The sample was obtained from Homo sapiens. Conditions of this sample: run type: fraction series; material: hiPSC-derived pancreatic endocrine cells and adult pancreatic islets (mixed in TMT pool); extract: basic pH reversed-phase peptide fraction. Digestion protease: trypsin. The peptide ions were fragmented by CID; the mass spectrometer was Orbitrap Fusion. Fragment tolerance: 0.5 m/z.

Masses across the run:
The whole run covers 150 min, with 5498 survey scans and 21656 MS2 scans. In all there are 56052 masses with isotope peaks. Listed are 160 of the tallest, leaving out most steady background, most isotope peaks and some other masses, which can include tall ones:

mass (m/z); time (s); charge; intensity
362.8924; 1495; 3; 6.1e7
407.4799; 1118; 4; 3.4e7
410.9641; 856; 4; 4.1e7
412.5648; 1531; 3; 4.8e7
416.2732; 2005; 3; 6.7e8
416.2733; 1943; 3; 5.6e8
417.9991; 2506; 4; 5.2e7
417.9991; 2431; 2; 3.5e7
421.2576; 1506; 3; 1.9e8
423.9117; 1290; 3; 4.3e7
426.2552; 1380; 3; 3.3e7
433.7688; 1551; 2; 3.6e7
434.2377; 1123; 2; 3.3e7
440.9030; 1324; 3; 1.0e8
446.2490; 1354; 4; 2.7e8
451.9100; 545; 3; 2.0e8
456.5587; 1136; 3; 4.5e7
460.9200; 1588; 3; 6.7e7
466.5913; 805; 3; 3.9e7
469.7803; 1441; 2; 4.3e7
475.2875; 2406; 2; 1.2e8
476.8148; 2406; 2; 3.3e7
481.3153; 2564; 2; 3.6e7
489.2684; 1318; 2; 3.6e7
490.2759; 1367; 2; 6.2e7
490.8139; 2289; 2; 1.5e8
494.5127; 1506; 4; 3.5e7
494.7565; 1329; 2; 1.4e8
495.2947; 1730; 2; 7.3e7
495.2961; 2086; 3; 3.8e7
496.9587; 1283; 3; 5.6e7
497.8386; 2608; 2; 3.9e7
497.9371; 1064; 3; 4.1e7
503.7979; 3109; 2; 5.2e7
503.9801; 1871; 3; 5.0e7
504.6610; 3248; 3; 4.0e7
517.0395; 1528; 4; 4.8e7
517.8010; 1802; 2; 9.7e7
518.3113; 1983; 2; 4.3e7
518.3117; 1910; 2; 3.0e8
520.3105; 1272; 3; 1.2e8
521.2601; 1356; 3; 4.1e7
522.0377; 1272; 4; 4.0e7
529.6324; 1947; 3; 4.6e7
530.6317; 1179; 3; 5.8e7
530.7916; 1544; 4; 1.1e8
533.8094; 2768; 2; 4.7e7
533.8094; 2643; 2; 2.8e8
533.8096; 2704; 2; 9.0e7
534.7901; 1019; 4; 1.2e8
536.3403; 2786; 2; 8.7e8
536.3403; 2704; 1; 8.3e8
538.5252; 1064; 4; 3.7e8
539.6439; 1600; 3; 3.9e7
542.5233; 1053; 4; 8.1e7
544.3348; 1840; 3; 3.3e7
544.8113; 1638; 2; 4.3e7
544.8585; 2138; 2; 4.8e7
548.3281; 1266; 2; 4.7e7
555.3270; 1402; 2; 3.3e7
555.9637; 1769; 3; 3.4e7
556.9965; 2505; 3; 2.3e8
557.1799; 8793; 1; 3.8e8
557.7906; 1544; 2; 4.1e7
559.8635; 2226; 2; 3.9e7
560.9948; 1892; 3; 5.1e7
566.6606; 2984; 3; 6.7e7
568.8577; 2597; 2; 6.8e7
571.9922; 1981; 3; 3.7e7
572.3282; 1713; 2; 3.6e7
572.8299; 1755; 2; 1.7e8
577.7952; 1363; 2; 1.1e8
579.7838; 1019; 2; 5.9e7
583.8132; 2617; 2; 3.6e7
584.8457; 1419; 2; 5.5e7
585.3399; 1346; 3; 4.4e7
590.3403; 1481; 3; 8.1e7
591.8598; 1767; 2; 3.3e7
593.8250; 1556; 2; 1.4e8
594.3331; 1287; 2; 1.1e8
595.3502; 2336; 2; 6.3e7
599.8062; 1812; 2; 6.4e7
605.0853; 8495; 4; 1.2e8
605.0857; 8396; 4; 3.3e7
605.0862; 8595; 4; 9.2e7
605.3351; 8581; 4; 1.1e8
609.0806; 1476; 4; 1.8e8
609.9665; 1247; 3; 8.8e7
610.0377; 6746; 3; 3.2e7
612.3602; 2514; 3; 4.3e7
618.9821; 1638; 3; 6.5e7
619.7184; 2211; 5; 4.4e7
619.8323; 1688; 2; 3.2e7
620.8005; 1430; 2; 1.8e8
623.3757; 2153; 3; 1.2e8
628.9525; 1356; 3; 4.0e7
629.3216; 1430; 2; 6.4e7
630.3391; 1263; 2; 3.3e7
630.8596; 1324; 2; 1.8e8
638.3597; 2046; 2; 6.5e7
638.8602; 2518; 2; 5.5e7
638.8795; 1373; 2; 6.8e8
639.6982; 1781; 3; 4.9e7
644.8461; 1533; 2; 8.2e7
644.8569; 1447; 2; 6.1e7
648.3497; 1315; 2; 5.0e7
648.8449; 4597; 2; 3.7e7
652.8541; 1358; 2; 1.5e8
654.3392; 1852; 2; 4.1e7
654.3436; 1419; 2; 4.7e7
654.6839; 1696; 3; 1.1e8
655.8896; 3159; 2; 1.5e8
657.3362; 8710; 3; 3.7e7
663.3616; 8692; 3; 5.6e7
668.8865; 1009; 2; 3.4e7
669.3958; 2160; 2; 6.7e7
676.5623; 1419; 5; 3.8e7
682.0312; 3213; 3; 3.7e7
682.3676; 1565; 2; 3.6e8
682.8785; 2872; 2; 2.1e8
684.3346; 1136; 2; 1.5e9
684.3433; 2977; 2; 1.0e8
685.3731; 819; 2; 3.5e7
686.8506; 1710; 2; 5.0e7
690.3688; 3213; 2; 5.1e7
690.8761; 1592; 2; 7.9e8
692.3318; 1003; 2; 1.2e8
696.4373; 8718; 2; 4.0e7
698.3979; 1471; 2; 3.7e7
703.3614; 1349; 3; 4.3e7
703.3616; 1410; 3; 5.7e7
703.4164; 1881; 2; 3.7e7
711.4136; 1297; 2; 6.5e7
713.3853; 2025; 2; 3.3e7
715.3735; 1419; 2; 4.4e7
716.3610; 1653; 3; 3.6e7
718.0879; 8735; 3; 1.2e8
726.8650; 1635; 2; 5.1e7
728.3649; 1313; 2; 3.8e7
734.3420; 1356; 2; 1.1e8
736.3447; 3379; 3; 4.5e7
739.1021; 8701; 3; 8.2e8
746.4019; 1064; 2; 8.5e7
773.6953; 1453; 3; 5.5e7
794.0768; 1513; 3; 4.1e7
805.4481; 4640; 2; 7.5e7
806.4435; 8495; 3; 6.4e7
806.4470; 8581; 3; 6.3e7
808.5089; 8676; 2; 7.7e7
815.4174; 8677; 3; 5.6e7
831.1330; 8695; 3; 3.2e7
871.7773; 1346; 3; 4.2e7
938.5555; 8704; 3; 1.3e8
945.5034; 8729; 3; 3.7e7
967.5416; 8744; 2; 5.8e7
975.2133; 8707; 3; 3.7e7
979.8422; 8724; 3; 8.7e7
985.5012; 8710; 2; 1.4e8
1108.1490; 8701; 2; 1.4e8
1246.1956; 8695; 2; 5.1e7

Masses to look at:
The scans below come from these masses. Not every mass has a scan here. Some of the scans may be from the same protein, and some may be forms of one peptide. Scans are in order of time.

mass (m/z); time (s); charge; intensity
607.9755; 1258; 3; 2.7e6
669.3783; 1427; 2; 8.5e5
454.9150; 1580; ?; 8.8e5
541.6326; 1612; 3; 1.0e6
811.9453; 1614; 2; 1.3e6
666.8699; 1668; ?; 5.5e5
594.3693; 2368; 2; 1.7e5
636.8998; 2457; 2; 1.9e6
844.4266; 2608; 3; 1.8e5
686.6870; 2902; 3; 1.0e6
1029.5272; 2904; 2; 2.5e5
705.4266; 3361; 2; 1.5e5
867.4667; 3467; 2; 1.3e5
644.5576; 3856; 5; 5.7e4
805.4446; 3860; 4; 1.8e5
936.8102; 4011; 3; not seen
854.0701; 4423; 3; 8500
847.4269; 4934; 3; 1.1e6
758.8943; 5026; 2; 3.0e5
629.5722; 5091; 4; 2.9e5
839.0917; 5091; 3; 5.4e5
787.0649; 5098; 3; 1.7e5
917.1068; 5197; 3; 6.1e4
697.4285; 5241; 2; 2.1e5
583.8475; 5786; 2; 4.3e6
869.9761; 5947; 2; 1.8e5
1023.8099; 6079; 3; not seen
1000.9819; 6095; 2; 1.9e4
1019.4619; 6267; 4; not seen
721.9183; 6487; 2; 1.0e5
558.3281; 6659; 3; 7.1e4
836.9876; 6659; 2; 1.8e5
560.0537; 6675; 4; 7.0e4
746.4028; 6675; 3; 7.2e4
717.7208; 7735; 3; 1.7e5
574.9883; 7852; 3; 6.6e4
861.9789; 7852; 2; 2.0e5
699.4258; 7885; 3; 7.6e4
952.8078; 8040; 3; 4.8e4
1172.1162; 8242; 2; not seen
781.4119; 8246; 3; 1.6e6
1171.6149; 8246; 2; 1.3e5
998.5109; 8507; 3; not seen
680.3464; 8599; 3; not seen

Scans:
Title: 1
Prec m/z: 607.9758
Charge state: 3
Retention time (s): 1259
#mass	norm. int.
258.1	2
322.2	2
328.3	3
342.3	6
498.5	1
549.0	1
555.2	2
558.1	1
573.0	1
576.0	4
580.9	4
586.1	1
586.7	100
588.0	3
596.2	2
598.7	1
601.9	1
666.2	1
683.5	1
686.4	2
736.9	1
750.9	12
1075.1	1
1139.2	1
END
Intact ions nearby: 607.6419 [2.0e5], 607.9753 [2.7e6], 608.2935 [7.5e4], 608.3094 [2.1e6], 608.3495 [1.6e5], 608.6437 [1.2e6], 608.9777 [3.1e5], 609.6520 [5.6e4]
Explained peaks: 750.9 is b12++; 342.3 is b4++; 686.4 is b11++
Interpretation: [TMT6plex]-RAPEPSAGTFQEM[Oxidation]R
Probability: 90%
From: Rho guanine nucleotide exchange factor 40 (ARHGEF40, Q8TER5)

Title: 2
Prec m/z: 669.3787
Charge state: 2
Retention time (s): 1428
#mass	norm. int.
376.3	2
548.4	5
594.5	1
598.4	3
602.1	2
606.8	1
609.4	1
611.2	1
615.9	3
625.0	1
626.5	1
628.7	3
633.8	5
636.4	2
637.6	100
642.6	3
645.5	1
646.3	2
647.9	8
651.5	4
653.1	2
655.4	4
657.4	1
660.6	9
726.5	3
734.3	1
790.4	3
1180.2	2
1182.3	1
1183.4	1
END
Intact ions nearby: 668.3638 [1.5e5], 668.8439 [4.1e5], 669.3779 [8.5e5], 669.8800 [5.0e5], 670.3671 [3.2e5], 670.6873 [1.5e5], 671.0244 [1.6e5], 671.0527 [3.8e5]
Explained peaks: 660.6 is precursor-H2O++; 548.4 is y3; 790.4 is b5; 646.3 is y4-NH3; 376.3 is y1
Interpretation: [TMT6plex]-M[Oxidation]NIADTAK[TMT6plex]
Probability: 90%
From: SUN domain-containing ossification factor (SUCO, Q9UBS9)

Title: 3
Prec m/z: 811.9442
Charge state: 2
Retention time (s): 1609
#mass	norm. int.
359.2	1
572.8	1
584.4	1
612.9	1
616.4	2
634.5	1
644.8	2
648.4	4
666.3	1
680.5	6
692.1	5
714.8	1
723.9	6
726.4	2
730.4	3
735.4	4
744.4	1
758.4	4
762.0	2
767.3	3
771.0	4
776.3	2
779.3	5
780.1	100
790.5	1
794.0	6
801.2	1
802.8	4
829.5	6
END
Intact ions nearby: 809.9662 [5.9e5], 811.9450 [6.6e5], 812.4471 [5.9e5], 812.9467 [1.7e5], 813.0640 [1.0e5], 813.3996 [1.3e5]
Explained peaks: 829.5 is b3; 776.3 is y9-H2O
Interpretation: [TMT6plex]-ELK[TMT6plex]PM[Oxidation]ASGASSA
Probability: 99%
From: Choline transporter-like protein 1 (SLC44A1, Q8WWI5)

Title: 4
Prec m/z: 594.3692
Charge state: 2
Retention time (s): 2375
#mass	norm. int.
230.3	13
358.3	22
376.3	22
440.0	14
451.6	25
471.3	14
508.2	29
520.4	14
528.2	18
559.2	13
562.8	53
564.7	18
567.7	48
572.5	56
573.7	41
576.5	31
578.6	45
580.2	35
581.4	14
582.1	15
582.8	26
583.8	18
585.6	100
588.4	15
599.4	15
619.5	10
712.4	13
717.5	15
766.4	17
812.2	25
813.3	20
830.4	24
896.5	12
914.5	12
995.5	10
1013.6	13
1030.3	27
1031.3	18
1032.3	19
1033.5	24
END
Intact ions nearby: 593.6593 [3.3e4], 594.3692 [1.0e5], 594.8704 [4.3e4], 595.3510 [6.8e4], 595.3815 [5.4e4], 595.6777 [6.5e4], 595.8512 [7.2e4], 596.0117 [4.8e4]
Explained peaks: 585.6 is precursor-H2O++; 830.4 is y7; 358.3 is b1; 599.4 is b3; 717.5 is y6; 471.3 is b2; 712.4 is b4; 1013.6 is b7; 896.5 is b6-H2O; 914.5 is b6; 995.5 is b7-H2O
Interpretation: [TMT6plex]-QLQLTTVR
Probability: 99%
From: GPI inositol-deacylase (PGAP1, Q75T13)

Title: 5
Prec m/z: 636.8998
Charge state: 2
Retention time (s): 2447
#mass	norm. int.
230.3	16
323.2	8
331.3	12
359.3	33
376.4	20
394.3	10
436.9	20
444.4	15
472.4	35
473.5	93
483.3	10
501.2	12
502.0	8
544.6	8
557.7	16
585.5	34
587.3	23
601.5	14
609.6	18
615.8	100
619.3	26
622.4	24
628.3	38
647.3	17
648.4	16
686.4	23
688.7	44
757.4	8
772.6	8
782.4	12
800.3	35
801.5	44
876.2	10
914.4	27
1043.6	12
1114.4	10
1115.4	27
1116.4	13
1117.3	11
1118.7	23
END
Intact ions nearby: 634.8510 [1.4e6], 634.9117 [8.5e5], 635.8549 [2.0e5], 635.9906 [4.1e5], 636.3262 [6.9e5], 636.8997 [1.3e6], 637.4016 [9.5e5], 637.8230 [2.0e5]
Explained peaks: 473.5 is y2; 801.5 is y5; 688.7 is y4; 628.3 is precursor-H2O++; 472.4 is b2; 800.3 is b5; 585.5 is b3; 359.3 is b1; 587.3 is y3; 686.4 is b4; 376.4 is y1; 444.4 is a2; 331.3 is a1; 782.4 is b5-H2O; 772.6 is a5
Interpretation: [TMT6plex]-EILTNPK[TMT6plex]
Probability: 99%
From: Protein mab-21-like 2 (MAB21L2, Q9Y586) (or a close relative)

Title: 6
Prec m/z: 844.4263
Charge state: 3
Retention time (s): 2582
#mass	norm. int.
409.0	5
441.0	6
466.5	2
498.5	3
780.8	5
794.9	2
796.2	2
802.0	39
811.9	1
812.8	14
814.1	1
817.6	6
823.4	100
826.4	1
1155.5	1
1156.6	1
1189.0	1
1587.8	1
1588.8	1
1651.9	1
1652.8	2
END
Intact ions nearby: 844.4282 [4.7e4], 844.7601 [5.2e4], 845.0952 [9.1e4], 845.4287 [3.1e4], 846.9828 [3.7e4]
Explained peaks: 823.4 is y5; 817.6 is b12-H2O++; 441.0 is y6++; 498.5 is y7++; 1652.8 is b12 isotope; 1651.9 is b12
Interpretation: [TMT6plex]-M[Oxidation]QEVVANLQYDDGSGM[Oxidation]K[TMT6plex]R
Probability: 60%
From: DNA damage-binding protein 1 (DDB1, Q16531), if the peptide is right

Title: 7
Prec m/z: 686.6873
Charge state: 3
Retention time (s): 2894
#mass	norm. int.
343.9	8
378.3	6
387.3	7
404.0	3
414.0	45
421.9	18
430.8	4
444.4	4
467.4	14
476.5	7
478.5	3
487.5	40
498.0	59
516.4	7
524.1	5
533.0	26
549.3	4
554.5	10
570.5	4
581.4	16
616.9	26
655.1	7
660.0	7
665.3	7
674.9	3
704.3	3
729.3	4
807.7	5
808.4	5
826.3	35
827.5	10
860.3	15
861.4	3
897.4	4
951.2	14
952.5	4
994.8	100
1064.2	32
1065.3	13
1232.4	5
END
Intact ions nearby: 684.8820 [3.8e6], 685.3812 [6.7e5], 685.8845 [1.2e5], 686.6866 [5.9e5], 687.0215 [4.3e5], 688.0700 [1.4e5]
Explained peaks: 498.0 is y10++; 414.0 is y8++; 826.3 is y8; 1064.2 is b8; 616.9 is b10++; 581.4 is b9++; 951.2 is b7; 1065.3 is b8 isotope; 827.5 is y8 isotope; 554.5 is y11++; 665.3 is b11++; 516.4 is b3; 808.4 is y8-H2O; 1232.4 is b10; 729.3 is y7; 897.4 is y9; 704.3 is b5
Interpretation: [TMT6plex]-SQASTSC[Carbamidomethyl]LPAPPAESVAR
Probability: 90%
From: Amyloid beta precursor protein binding family B member 1 (APBB1, O00213)

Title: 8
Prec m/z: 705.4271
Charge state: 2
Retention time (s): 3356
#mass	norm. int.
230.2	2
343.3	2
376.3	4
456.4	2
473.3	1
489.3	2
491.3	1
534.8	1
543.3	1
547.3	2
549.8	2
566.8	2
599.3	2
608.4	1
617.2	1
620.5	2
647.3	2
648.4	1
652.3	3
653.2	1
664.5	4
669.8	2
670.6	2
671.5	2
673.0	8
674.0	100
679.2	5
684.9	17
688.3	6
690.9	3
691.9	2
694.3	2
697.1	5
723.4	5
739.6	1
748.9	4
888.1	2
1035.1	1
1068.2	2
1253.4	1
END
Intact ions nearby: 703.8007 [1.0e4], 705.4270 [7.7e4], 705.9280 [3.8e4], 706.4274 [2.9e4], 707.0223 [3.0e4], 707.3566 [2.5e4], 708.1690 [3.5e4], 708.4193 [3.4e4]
Explained peaks: 376.3 is y1; 694.3 is y4-NH3; 671.5 is a5
Interpretation: [TMT6plex]-LISGVM[Oxidation]TSK[TMT6plex]
Probability: 90%
From: Choline transporter-like protein 1 (SLC44A1, Q8WWI5)

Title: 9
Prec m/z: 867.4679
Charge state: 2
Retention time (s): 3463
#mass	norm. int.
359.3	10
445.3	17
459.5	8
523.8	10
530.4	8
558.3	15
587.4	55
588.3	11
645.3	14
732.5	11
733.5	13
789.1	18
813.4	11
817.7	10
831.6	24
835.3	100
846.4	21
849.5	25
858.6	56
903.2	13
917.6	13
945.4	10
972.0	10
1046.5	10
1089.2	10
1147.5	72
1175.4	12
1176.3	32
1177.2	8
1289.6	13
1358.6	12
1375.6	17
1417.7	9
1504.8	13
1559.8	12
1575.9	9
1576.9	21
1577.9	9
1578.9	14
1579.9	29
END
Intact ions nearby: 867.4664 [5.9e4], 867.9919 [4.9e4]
Explained peaks: 1147.5 is b9; 858.6 is precursor-H2O++; 587.4 is y5; 1176.3 is y11; 831.6 is b6; 789.1 is y7; 445.3 is b2; 1375.6 is b11; 558.3 is b3; 645.3 is b4; 1289.6 is y12; 903.2 is y8; 1358.6 is b11-NH3; 1559.8 is b13; 813.4 is b6-H2O; 732.5 is b5; 588.3 is y5 isotope; 945.4 is b7; 1089.2 is y10; 359.3 is y3; 1417.7 is y13; 1177.2 is y11 isotope; 530.4 is a3
Interpretation: [TMT6plex]-SQISSVNSDVEALR
Probability: 99%
From: Myosin phosphatase Rho-interacting protein (MPRIP, Q6WCQ1)

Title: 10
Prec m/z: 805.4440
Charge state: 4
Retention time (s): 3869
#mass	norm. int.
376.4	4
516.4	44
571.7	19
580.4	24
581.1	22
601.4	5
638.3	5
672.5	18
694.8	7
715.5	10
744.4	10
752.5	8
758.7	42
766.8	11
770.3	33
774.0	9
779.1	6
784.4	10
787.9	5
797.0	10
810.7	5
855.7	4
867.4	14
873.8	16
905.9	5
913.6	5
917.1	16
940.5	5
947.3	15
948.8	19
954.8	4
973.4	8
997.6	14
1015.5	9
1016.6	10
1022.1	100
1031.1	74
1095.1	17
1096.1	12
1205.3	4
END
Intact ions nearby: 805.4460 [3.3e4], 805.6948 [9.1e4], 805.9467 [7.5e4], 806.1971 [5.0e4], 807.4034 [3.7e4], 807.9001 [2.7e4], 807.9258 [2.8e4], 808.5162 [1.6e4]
Explained peaks: 580.4 is y6++; 948.8 is b21+++; 672.5 is y12+++; 1095.1 is b17++; 873.8 is y18+++; 947.3 is b8; 867.4 is b13++; 715.5 is y13+++; 973.4 is b15++; 601.4 is b4; 810.7 is b12++; 940.5 is y20+++; 376.4 is y1; 1205.3 is b10
Interpretation: [TMT6plex]-GNAEGSSDEEGK[TMT6plex]LVIDEPAK[TMT6plex]EK[TMT6plex]
Probability: 99%
From: Hepatoma-derived growth factor (HDGF, P51858)

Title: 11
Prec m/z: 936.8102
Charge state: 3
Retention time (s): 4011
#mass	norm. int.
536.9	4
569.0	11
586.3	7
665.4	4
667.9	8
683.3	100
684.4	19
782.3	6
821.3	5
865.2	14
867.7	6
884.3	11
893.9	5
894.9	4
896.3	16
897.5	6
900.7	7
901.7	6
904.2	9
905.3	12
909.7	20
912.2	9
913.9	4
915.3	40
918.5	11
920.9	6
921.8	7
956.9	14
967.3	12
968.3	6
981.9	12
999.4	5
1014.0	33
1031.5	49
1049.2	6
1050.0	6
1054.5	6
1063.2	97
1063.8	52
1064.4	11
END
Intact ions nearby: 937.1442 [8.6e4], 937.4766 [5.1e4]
Explained peaks: 683.3 is y6; 1063.2 is b15++; 1014.0 is b14++; 684.4 is y6 isotope; 896.3 is y8; 865.2 is b11++; 956.9 is b13++; 967.3 is y9; 569.0 is b6++; 667.9 is b8++; 586.3 is y5; 782.3 is y7; 968.3 is y9 isotope; 821.3 is b10++
Interpretation: [TMT6plex]-K[TMT6plex]EM[Oxidation]SADVVC[Carbamidomethyl]M[Oxidation]SLANVPPGEQR
Probability: 99%
From: Splicing factor 3B subunit 3 (SF3B3, Q15393)

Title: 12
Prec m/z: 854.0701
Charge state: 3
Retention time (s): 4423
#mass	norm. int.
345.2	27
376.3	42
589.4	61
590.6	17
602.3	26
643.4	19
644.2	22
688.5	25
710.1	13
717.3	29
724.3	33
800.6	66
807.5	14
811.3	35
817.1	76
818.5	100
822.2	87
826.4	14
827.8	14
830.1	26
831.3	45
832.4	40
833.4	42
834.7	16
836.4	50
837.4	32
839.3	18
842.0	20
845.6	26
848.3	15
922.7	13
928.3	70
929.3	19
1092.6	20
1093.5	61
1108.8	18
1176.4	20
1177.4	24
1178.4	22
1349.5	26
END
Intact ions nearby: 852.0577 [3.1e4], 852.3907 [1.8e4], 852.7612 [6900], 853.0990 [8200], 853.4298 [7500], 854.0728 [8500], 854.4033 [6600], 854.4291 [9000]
Explained peaks: 817.1 is y12++; 928.3 is b6; 800.6 is b12++; 589.4 is y3; 376.3 is y1; 717.3 is b4; 345.2 is b1; 602.3 is b3; 688.5 is y4; 929.3 is b6 isotope; 1108.8 is y17++; 590.6 is y3 isotope; 922.7 is y14++
Interpretation: [TMT6plex]-DPC[Carbamidomethyl]DPNPC[Carbamidomethyl]QNDGIC[Carbamidomethyl]VNVK[TMT6plex]
Probability: 90%
From: Meprin A subunit alpha (MEP1A, Q16819)

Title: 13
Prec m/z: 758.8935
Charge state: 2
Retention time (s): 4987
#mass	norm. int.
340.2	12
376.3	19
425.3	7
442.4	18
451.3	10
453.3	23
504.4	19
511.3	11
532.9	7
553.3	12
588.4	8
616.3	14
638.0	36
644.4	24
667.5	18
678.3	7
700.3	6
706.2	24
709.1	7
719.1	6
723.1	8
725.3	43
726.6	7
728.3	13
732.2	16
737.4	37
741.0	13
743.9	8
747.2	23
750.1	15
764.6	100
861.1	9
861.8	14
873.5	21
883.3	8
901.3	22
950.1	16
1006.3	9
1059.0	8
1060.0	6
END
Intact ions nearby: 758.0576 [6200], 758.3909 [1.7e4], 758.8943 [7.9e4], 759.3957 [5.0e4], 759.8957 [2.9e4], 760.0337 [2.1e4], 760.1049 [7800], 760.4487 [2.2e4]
Explained peaks: 644.4 is y5; 873.5 is b6; 750.1 is precursor-H2O++
Interpretation: [TMT6plex]-LASC[Carbamidomethyl]PDSWVPR
Probability: 55%
From: Histone deacetylase 7 (HDAC7, Q8WUI4), if the peptide is right

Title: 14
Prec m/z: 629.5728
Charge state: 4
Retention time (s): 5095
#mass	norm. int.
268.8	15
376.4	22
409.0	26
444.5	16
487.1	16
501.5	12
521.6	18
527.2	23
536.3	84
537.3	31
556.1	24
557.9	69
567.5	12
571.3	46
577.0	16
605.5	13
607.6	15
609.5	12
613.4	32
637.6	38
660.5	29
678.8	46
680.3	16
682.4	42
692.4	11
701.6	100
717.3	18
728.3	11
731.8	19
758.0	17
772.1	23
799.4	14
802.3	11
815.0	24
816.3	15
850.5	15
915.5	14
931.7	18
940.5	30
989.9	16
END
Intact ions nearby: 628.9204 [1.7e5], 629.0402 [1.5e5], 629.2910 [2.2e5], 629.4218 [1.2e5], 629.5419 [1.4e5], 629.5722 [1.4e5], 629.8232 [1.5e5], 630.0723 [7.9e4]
Explained peaks: 701.6 is y10++; 557.9 is b8++; 637.6 is y9++; 815.0 is y12++; 556.1 is y8++; 717.3 is b4; 758.0 is y11++; 816.3 is b5; 850.5 is y13++; 799.4 is b5-NH3; 567.5 is y13+++
Interpretation: [TMT6plex]-MQEVVANLQYDDGSGM[Oxidation]K[TMT6plex]R
Probability: 90%
From: DNA damage-binding protein 1 (DDB1, Q16531)

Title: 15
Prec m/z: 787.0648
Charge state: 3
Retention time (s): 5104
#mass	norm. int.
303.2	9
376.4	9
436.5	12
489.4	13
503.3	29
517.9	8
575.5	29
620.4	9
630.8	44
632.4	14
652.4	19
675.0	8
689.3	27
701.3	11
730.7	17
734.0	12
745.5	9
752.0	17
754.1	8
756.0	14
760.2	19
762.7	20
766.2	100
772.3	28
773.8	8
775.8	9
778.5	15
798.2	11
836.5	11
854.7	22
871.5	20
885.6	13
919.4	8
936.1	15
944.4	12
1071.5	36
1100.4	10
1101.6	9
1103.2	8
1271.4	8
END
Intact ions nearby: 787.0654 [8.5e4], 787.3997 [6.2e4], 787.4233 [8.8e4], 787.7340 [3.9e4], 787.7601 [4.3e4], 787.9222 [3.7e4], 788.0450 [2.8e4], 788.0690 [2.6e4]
Explained peaks: 575.5 is b7++; 689.3 is b9++; 854.7 is b12++; 762.7 is b10++; 871.5 is b5; 652.4 is y3; 936.1 is b13++; 632.4 is b8++; 489.4 is y2; 436.5 is b5++; 798.2 is b11++; 836.5 is y5; 620.4 is b3; 303.2 is a1; 376.4 is y1; 517.9 is b6++
Interpretation: [TMT6plex]-TEC[Carbamidomethyl]NHYN[Deamidated]NIM[Oxidation]ALYLK[TMT6plex]
Probability: 70%
Lower-ranked matches: [TMT6plex]-TEC[Carbamidomethyl]NHYNN[Deamidated]IM[Oxidation]ALYLK[TMT6plex], probability 25%
From: DNA damage-binding protein 1 (DDB1, Q16531)

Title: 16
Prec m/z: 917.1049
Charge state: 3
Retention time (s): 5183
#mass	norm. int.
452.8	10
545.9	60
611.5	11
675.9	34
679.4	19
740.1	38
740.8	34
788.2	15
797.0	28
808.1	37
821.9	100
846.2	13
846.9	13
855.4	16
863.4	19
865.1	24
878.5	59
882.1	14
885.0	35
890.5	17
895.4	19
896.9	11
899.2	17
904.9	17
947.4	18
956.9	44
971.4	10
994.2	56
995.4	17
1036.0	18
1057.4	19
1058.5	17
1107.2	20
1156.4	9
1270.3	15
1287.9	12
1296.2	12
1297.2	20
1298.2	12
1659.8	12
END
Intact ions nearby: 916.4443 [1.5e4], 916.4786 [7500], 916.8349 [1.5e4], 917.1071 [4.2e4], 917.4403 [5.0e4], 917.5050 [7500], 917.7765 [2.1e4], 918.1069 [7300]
Explained peaks: 821.9 is b10++; 545.9 is b6++; 878.5 is b11++; 994.2 is y8; 740.1 is b9++; 808.1 is y7; 675.9 is b8++; 1107.2 is y9; 1036.0 is b13++; 947.4 is a5; 995.4 is y8 isotope; 1270.3 is y10; 1287.9 is b18++; 1659.8 is y13; 611.5 is b7++; 971.4 is b12++; 452.8 is b4++
Interpretation: [TMT6plex]-SK[TMT6plex]TEADMEEYIWENSSSER
Probability: 99%
From: Small ribosomal subunit protein mS35 (MRPS35, P82673)

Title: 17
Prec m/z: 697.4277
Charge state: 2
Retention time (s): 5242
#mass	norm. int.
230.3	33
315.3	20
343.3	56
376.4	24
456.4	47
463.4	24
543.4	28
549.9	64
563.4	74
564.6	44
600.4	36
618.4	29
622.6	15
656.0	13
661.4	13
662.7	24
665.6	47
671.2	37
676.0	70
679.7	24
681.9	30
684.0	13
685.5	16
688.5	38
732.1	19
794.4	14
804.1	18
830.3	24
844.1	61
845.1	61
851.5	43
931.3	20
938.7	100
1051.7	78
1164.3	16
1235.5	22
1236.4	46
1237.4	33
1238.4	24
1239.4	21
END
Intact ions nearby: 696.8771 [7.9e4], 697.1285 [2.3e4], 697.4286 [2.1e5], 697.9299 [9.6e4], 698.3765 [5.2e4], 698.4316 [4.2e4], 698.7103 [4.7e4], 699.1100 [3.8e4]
Explained peaks: 938.7 is y7; 1051.7 is y8; 343.3 is b1; 456.4 is b2; 851.5 is y6; 688.5 is precursor-H2O++; 600.4 is b4; 543.4 is b3; 463.4 is y2; 376.4 is y1; 315.3 is a1
Interpretation: [TMT6plex]-LISGVMTSK[TMT6plex]
Probability: 99%
From: Choline transporter-like protein 1 (SLC44A1, Q8WWI5)

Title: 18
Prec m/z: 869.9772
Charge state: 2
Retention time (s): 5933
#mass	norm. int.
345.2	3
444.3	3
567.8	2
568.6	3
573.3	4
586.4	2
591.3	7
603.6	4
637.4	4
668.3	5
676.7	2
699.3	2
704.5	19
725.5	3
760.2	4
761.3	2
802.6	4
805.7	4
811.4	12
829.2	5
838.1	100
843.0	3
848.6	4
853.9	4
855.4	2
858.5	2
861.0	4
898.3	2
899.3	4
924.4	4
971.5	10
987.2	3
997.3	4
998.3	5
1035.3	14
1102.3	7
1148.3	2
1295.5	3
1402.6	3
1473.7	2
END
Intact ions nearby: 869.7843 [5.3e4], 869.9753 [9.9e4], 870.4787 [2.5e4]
Explained peaks: 704.5 is b4; 1035.3 is y7; 591.3 is b3; 637.4 is y3; 861.0 is precursor-H2O++; 573.3 is b3-H2O; 345.2 is b1; 444.3 is b2; 1295.5 is y9
Interpretation: [TMT6plex]-DVFLPSVDNM[Oxidation]K[TMT6plex]
Probability: 99%
From: VIP36-like protein (LMAN2L, Q9H0V9)

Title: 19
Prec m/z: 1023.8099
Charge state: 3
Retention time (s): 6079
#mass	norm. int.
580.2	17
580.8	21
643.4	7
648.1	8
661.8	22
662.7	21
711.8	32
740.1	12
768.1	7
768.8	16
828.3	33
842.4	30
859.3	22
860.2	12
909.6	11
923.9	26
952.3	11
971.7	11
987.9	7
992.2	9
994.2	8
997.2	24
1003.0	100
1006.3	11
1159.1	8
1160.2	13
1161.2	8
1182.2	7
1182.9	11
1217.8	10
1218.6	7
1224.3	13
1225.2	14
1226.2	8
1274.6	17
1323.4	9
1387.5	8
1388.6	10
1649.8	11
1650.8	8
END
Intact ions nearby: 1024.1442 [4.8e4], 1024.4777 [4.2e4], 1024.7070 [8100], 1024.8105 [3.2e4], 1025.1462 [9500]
Explained peaks: 711.8 is b9++; 842.4 is b12++ or b5-NH3; 923.9 is b13++; 661.8 is b8++; 859.3 is b5; 580.2 is b7++; 768.8 is b11++; 860.2 is b5 isotope; 740.1 is b10++; 971.7 is b15-H2O++; 952.3 is b14++; 1217.8 is b19++; 1387.5 is y10; 1182.2 is b18++; 643.4 is b3; 768.1 is y11++
Interpretation: [TMT6plex]-YYSSEYHYVGGFYGGC[Carbamidomethyl]NEALM[Oxidation]K[TMT6plex]
Probability: 99%
From: Dipeptidyl peptidase 1 (CTSC, P53634)

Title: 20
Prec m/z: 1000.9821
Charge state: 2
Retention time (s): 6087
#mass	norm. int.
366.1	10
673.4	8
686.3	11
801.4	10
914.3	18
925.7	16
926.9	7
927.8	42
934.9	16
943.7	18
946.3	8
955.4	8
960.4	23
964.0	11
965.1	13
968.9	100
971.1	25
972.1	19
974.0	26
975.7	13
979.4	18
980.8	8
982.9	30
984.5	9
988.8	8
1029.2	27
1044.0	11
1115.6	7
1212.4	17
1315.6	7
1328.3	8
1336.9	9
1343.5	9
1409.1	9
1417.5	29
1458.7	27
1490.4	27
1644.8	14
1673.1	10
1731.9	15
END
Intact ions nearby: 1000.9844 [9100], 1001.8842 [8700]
Explained peaks: 1029.2 is b9; 1458.7 is b13; 914.3 is b8; 1212.4 is b11-H2O; 934.9 is b16++; 1731.9 is b15; 1644.8 is b14; 801.4 is b7; 1343.5 is b12; 673.4 is b5; 1328.3 is y12; 1315.6 is a12
Interpretation: [TMT6plex]-EGSGIGAIDSNLDWSHN
Probability: 99%
From: Citrate synthase, mitochondrial (CS, O75390)

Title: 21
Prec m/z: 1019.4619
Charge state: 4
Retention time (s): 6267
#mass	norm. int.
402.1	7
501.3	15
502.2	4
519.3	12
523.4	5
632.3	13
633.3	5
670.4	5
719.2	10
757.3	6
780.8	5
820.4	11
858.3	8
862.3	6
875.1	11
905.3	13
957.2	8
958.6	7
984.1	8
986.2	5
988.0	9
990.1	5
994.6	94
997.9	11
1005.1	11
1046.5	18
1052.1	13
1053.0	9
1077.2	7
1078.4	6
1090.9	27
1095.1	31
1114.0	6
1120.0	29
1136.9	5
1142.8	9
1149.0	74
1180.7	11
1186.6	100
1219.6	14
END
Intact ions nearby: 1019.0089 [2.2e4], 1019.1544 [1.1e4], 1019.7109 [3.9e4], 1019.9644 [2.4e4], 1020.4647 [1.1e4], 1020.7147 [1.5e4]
Explained peaks: 1186.6 is y30+++; 994.6 is y24+++; 1149.0 is y29+++; 1095.1 is b10; 1090.9 is y27+++; 501.3 is b4-H2O; 1219.6 is y31+++; 632.3 is b5; 1052.1 is y26+++; 905.3 is y21+++; 519.3 is b4; 875.1 is y13++; 719.2 is b6; 858.3 is y5; 402.1 is b3-H2O; 757.3 is y4; 862.3 is y20+++; 633.3 is b5 isotope; 990.1 is y15++; 670.4 is y3; 523.4 is y2; 502.2 is b4-H2O isotope
Interpretation: [Acetyl]-M[Oxidation]ETVISSDSSPAVENEHPQETPESNNSVYTSFM[Oxidation]K[TMT6plex]
Probability: 90%
From: 5'-AMP-activated protein kinase subunit gamma-1 (PRKAG1, P54619)

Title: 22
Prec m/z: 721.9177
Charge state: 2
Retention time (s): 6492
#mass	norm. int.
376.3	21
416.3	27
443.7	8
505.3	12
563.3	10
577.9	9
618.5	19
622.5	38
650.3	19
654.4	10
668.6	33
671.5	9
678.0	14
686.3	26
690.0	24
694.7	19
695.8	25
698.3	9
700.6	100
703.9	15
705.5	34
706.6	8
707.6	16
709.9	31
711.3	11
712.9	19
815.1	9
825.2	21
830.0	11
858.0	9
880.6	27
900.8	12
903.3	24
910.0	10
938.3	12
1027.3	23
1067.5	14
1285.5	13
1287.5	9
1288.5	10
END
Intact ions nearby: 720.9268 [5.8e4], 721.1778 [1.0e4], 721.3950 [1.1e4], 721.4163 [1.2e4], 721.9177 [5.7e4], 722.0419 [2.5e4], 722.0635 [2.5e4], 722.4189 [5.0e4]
Explained peaks: 880.6 is y5; 416.3 is b2; 376.3 is y1; 712.9 is precursor-H2O++; 618.5 is y3; 1067.5 is b7; 505.3 is y2; 563.3 is b3
Interpretation: [TMT6plex]-ADFYVLEK[TMT6plex]
Probability: 98%
From: Transcription elongation factor, mitochondrial (TEFM, Q96QE5)

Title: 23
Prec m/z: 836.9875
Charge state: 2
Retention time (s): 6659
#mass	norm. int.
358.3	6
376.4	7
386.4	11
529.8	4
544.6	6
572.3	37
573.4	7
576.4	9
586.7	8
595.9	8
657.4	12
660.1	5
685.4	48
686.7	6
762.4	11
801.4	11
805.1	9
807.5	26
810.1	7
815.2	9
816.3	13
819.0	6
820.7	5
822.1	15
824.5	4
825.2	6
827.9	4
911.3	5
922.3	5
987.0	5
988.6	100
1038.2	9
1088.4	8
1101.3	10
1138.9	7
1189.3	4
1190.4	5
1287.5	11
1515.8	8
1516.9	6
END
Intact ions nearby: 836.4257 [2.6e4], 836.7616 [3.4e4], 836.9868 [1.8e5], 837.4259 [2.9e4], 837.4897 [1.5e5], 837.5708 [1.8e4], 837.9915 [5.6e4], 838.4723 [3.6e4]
Explained peaks: 988.6 is y7; 685.4 is b4; 572.3 is b3; 657.4 is a4; 762.4 is y5; 1287.5 is y9; 386.4 is b2; 1101.3 is y8; 576.4 is y3; 376.4 is y1; 573.4 is b3 isotope; 544.6 is a3; 911.3 is b6; 827.9 is precursor-H2O++
Interpretation: [TMT6plex]-GVWIPEGESIK[TMT6plex]
Probability: 99%
From: Receptor tyrosine-protein kinase erbB-3 (ERBB3, P21860)

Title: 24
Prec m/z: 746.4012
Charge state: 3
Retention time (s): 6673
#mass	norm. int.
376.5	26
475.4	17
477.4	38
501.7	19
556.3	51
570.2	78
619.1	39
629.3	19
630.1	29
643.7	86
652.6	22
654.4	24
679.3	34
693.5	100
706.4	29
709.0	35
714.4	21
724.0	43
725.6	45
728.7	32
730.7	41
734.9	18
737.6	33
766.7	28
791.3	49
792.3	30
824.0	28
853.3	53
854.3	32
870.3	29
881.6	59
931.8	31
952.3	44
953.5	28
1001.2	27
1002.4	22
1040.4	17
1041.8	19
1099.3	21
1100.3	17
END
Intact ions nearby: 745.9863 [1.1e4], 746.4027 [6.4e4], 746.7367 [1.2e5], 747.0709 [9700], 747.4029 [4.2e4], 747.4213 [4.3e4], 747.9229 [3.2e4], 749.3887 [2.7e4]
Explained peaks: 643.7 is b8++; 570.2 is b7++; 853.3 is y5; 791.3 is b4; 952.3 is y6; 724.0 is y10++; 619.1 is y8++; 477.4 is y2; 854.3 is y5 isotope; 931.8 is b13++; 706.4 is y4; 870.3 is b5-H2O; 953.5 is y6 isotope; 766.7 is b10++; 1001.2 is b6; 654.4 is b3; 1002.4 is b6 isotope; 1099.3 is y7; 501.7 is b6++; 1100.3 is y7 isotope
Interpretation: [TMT6plex]-FYNHPLHFVFNDTK[TMT6plex]
Probability: 99%
From: Metal transporter CNNM2 (CNNM2, Q9H8M5) (or a close relative)

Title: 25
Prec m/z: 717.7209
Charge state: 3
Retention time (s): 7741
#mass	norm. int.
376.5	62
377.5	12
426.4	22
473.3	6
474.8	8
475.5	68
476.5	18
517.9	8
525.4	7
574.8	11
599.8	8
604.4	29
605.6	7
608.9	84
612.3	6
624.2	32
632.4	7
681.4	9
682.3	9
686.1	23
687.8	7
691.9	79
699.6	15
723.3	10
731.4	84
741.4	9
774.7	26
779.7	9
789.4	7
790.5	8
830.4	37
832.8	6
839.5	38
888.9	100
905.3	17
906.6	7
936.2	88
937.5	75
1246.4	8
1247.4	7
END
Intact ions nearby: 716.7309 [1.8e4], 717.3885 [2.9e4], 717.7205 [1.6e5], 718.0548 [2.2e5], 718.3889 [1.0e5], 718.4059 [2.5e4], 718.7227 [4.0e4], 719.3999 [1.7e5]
Explained peaks: 888.9 is b15++; 475.5 is y2; 376.5 is y1; 624.2 is b10++; 604.4 is y3 or b3; 774.7 is y13++ or b13++; 476.5 is y2 isotope; 905.3 is y6; 377.5 is y1 isotope; 574.8 is b9++; 681.4 is b11++; 790.5 is y5; 789.4 is b5
Interpretation: [TMT6plex]-TWSQGFPGGVDVSEVK[TMT6plex]
Probability: 90%
From: TOM1-like protein 1 (TOM1L1, O75674)

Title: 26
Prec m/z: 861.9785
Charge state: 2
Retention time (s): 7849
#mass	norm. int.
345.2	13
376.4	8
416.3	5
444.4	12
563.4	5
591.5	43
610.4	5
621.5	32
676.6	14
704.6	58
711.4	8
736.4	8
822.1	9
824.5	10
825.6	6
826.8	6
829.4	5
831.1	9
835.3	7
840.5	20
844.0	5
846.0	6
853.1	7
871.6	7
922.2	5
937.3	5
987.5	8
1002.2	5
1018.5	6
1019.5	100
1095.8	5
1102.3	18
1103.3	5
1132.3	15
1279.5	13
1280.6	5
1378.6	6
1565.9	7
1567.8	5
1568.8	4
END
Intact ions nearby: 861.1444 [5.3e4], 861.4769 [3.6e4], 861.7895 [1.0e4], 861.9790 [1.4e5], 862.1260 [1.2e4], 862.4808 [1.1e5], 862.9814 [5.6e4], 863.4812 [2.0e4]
Compared with scan 18, this peptide measures about 16.00 Da lighter. The peaks in common include that scan's b1, b2, b3 and b4. Moved by the same mass: scan 18's y3 to 621.5, y7 to 1019.5, y9 to 1279.5.
Explained peaks: 1019.5 is y7; 704.6 is b4; 591.5 is b3; 621.5 is y3; 1102.3 is b8; 1132.3 is y8; 676.6 is a4; 1279.5 is y9; 345.2 is b1; 444.4 is b2; 376.4 is y1; 736.4 is y4; 987.5 is b7; 853.1 is precursor-H2O++; 835.3 is y5; 1378.6 is y10; 416.3 is a2; 563.4 is a3; 1103.3 is b8 isotope; 1280.6 is y9 isotope
Interpretation: [TMT6plex]-DVFLPSVDNMK[TMT6plex]
Probability: 99%
From: VIP36-like protein (LMAN2L, Q9H0V9)

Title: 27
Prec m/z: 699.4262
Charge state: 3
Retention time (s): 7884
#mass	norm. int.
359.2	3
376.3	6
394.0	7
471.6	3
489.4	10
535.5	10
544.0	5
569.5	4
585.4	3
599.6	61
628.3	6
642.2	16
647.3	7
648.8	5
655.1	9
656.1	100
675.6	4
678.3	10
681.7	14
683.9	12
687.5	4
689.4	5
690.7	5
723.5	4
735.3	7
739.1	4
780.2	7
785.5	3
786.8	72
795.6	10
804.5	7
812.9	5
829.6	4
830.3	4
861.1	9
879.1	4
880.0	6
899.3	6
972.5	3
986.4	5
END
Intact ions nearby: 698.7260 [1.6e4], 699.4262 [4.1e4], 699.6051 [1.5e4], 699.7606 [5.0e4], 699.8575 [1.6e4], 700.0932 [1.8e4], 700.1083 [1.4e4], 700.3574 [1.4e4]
Explained peaks: 656.1 is b10++; 786.8 is y5; 599.6 is b9++; 795.6 is b13-H2O++; 535.5 is b8++; 489.4 is y2; 861.1 is b14++; 804.5 is b13++; 376.3 is y1; 689.4 is y4; 585.4 is y3-NH3; 359.2 is y1-NH3
Interpretation: [TMT6plex]-VLHGYAAQQLPSLLK[TMT6plex]
Probability: 99%
From: DDB1- and CUL4-associated factor 12 (DCAF12, Q5T6F0)

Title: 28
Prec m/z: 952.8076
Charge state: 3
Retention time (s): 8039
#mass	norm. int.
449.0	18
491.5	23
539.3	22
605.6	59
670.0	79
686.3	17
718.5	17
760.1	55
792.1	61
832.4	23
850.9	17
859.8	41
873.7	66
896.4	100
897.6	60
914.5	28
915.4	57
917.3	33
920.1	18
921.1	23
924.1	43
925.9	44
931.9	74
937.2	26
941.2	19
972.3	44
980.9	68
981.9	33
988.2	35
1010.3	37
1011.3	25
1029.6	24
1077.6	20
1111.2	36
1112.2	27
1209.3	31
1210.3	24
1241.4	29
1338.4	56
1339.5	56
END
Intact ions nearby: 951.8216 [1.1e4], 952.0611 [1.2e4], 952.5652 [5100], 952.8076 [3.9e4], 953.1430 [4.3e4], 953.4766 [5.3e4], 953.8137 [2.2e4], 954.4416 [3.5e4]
Explained peaks: 896.4 is y5; 670.0 is b9++; 980.9 is b14++; 873.7 is b12++; 792.1 is b11++; 1338.4 is b9; 1339.5 is b9 isotope; 760.1 is y10++; 924.1 is b13++; 1010.3 is y6; 1111.2 is y7; 1209.3 is b8; 1112.2 is y7 isotope; 1011.3 is y6 isotope; 1210.3 is b8 isotope; 1029.6 is b15++; 491.5 is b6++; 539.3 is y2; 449.0 is y5++; 686.3 is y3; 718.5 is b10++
Interpretation: [TMT6plex]-QWGHNELDEPFYTNPIM[Oxidation]YK[TMT6plex]
Probability: 99%
From: 2-oxoadipate dehydrogenase complex component E1 (DHTKD1, Q96HY7)

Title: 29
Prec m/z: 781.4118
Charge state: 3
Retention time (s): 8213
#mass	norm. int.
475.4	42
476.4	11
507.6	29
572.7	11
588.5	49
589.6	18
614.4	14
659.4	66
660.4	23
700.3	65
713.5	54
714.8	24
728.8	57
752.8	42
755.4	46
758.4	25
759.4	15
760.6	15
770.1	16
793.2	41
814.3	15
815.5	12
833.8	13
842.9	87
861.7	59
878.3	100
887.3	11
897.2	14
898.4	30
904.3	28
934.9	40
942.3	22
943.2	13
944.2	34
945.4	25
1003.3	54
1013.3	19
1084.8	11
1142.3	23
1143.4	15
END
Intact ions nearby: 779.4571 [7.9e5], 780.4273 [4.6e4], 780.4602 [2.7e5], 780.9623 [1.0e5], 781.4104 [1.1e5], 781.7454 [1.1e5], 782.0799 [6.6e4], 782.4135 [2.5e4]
Explained peaks: 878.3 is b15++; 842.9 is b14++; 659.4 is y6; 700.3 is b11++; 728.8 is b12++; 713.5 is b5; 588.5 is y5; 475.4 is y4; 793.2 is b13++; 934.9 is b16++; 944.2 is y9; 758.4 is y7; 660.4 is y6 isotope; 589.6 is y5 isotope; 814.3 is b6; 759.4 is y7 isotope; 614.4 is b4; 476.4 is y4 isotope; 1084.8 is b19++; 887.3 is y8
Interpretation: [TMT6plex]-LEAAVTQAEQQGEVALNDAR
Probability: 99%

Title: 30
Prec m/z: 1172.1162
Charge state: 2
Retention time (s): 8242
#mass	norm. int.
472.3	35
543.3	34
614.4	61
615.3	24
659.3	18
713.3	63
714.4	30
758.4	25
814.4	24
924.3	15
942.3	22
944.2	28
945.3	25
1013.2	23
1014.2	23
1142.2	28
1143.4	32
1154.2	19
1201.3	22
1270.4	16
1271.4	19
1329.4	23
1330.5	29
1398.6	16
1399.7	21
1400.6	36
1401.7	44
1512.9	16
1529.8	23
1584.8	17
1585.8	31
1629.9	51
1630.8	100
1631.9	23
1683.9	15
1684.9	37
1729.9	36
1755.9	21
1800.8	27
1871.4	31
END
Explained peaks: 1630.8 is y15; 713.3 is b5; 614.4 is b4; 1401.7 is y13; 1684.9 is b14; 1729.9 is y16; 472.3 is b2; 543.3 is b3; 1585.8 is b13; 714.4 is b5 isotope; 1330.5 is y12; 944.2 is y9; 1800.8 is y17; 758.4 is y7; 814.4 is b6; 615.3 is b4 isotope; 1631.9 is y15 isotope; 1529.8 is y14; 942.3 is b7; 1201.3 is y11; 1399.7 is b11; 1755.9 is b15; 659.3 is y6
Interpretation: [TMT6plex]-LEAAVTQAEQQ[Deamidated]GEVALNDAR
Probability: 40%
Lower-ranked matches: [TMT6plex]-LEAAVTQAEQ[Deamidated]QGEVALNDAR, probability 30%; [TMT6plex]-LEAAVTQAEQQGEVALNDAR as its M+1 isotope, probability 15%

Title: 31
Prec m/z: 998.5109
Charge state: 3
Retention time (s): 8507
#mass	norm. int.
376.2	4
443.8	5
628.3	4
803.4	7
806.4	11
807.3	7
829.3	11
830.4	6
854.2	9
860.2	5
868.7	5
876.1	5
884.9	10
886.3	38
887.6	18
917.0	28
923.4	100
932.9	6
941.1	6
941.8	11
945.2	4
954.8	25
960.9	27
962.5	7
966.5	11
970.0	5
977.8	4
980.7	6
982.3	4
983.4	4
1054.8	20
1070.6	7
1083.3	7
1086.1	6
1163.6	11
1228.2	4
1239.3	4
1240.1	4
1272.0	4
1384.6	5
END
Explained peaks: 923.4 is y21+++; 886.3 is y6; 960.9 is y22+++; 954.8 is y13++ or y22-H2O+++; 1054.8 is b17++; 829.3 is y5; 1163.6 is y17++; 854.2 is b8; 1070.6 is y15++; 830.4 is y5 isotope; 1086.1 is b10; 443.8 is y6++; 376.2 is y1; 1228.2 is y18++
Interpretation: [Acetyl]-ALPQSEDAMTGDTDK[TMT6plex]YLGPQDLK[TMT6plex]
Probability: 90%
From: a variant or close relative of Ankyrin-3 (ANK3, Q12955)

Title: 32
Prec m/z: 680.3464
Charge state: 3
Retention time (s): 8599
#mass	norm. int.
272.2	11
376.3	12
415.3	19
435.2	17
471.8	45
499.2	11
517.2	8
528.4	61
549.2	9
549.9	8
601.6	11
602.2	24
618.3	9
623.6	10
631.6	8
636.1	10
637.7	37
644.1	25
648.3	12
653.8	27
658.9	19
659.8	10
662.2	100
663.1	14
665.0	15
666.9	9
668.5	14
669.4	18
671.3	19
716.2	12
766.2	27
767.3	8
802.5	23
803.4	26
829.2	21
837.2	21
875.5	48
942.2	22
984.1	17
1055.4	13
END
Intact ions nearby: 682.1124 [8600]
Explained peaks: 662.2 is y11++; 528.4 is b7++; 875.5 is b13-H2O++; 471.8 is b6++; 637.7 is b9++; 766.2 is y6; 829.2 is b5; 837.2 is y7; 435.2 is y3; 1055.4 is b7; 716.2 is b4; 601.6 is b8++; 549.2 is y9++; 767.3 is y6 isotope
Interpretation: [TMT6plex]-N[Deamidated]ENQLIIFADDTYPR
Probability: 55%
Lower-ranked matches: [TMT6plex]-NEN[Deamidated]QLIIFADDTYPR, probability 35%; [TMT6plex]-NENQ[Deamidated]LIIFADDTYPR, probability 10%
From: Splicing factor 3B subunit 3 (SF3B3, Q15393)

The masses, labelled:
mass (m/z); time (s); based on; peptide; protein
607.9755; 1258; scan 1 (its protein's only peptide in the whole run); [TMT6plex]-RAPEPSAGTFQEM[Oxidation]R; ARHGEF40 (rests on one peptide)
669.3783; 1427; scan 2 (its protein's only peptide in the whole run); [TMT6plex]-M[Oxidation]NIADTAK[TMT6plex]; SUCO (rests on one peptide)
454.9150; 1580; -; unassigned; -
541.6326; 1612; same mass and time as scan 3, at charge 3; [TMT6plex]-ELK[TMT6plex]PM[Oxidation]ASGASSA; SLC44A1
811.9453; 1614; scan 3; [TMT6plex]-ELK[TMT6plex]PM[Oxidation]ASGASSA; SLC44A1
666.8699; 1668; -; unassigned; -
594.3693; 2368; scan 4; [TMT6plex]-QLQLTTVR; PGAP1
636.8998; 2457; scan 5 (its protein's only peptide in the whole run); [TMT6plex]-EILTNPK[TMT6plex]; MAB21L2 (or a close relative) (rests on one peptide)
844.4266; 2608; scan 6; [TMT6plex]-M[Oxidation]QEVVANLQYDDGSGM[Oxidation]K[TMT6plex]R (uncertain); DDB1, if the peptide is right
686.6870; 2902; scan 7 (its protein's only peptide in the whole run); [TMT6plex]-SQASTSC[Carbamidomethyl]LPAPPAESVAR; APBB1 (rests on one peptide)
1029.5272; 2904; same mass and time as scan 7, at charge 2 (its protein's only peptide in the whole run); [TMT6plex]-SQASTSC[Carbamidomethyl]LPAPPAESVAR; APBB1 (rests on one peptide)
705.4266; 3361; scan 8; [TMT6plex]-LISGVM[Oxidation]TSK[TMT6plex]; SLC44A1
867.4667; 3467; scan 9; [TMT6plex]-SQISSVNSDVEALR; MPRIP
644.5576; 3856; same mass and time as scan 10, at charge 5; [TMT6plex]-GNAEGSSDEEGK[TMT6plex]LVIDEPAK[TMT6plex]EK[TMT6plex]; HDGF
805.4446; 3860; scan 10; [TMT6plex]-GNAEGSSDEEGK[TMT6plex]LVIDEPAK[TMT6plex]EK[TMT6plex]; HDGF
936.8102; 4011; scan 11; [TMT6plex]-K[TMT6plex]EM[Oxidation]SADVVC[Carbamidomethyl]M[Oxidation]SLANVPPGEQR; SF3B3
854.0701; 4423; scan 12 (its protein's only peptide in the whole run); [TMT6plex]-DPC[Carbamidomethyl]DPNPC[Carbamidomethyl]QNDGIC[Carbamidomethyl]VNVK[TMT6plex]; MEP1A (rests on one peptide)
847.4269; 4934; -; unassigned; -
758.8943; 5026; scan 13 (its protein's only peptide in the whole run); [TMT6plex]-LASC[Carbamidomethyl]PDSWVPR (uncertain); HDAC7, if the peptide is right (rests on one peptide)
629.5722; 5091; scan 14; [TMT6plex]-MQEVVANLQYDDGSGM[Oxidation]K[TMT6plex]R; DDB1
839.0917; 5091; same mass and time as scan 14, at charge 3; [TMT6plex]-MQEVVANLQYDDGSGM[Oxidation]K[TMT6plex]R; DDB1
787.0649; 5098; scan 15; [TMT6plex]-TEC[Carbamidomethyl]NHYN[Deamidated]NIM[Oxidation]ALYLK[TMT6plex] (site uncertain); DDB1
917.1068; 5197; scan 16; [TMT6plex]-SK[TMT6plex]TEADMEEYIWENSSSER; MRPS35
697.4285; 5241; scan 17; [TMT6plex]-LISGVMTSK[TMT6plex]; SLC44A1
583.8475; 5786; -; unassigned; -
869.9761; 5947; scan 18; [TMT6plex]-DVFLPSVDNM[Oxidation]K[TMT6plex]; LMAN2L
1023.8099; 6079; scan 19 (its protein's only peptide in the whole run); [TMT6plex]-YYSSEYHYVGGFYGGC[Carbamidomethyl]NEALM[Oxidation]K[TMT6plex]; CTSC (rests on one peptide)
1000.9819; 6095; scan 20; [TMT6plex]-EGSGIGAIDSNLDWSHN; CS
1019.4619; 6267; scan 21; [Acetyl]-M[Oxidation]ETVISSDSSPAVENEHPQETPESNNSVYTSFM[Oxidation]K[TMT6plex]; PRKAG1
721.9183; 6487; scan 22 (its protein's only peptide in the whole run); [TMT6plex]-ADFYVLEK[TMT6plex]; TEFM (rests on one peptide)
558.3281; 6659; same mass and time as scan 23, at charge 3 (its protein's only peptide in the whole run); [TMT6plex]-GVWIPEGESIK[TMT6plex]; ERBB3 (rests on one peptide)
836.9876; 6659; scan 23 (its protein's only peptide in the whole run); [TMT6plex]-GVWIPEGESIK[TMT6plex]; ERBB3 (rests on one peptide)
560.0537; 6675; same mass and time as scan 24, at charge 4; [TMT6plex]-FYNHPLHFVFNDTK[TMT6plex]; CNNM2 (or a close relative)
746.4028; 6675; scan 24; [TMT6plex]-FYNHPLHFVFNDTK[TMT6plex]; CNNM2 (or a close relative)
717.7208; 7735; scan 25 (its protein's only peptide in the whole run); [TMT6plex]-TWSQGFPGGVDVSEVK[TMT6plex]; TOM1L1 (rests on one peptide)
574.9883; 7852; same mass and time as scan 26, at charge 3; [TMT6plex]-DVFLPSVDNMK[TMT6plex]; LMAN2L
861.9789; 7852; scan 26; [TMT6plex]-DVFLPSVDNMK[TMT6plex]; LMAN2L
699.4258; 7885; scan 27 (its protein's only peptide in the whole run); [TMT6plex]-VLHGYAAQQLPSLLK[TMT6plex]; DCAF12 (rests on one peptide)
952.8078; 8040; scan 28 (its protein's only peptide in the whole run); [TMT6plex]-QWGHNELDEPFYTNPIM[Oxidation]YK[TMT6plex]; DHTKD1 (rests on one peptide)
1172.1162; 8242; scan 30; [TMT6plex]-LEAAVTQAEQQ[Deamidated]GEVALNDAR (uncertain); -
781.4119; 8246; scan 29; [TMT6plex]-LEAAVTQAEQQGEVALNDAR; -
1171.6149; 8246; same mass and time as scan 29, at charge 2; [TMT6plex]-LEAAVTQAEQQGEVALNDAR; -
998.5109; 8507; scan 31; [Acetyl]-ALPQSEDAMTGDTDK[TMT6plex]YLGPQDLK[TMT6plex]; a variant or close relative of ANK3
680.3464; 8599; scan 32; [TMT6plex]-N[Deamidated]ENQLIIFADDTYPR (site uncertain); SF3B3

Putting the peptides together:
- Scans 3, 8 and 17: 2 peptides of Choline transporter-like protein 1 (SLC44A1, Q8WWI5). These scans cover residues 204-212 and 646-657 of its 657 residues.
- Scans 11 and 32: 2 peptides of Splicing factor 3B subunit 3 (SF3B3, Q15393). These scans cover residues 581-601 and 1017-1031 of its 1217 residues.
- Scans 14 and 15: 2 peptides of DNA damage-binding protein 1 (DDB1, Q16531). These scans cover residues 901-915 and 1105-1122 of its 1140 residues. Scan 6 may belong here too.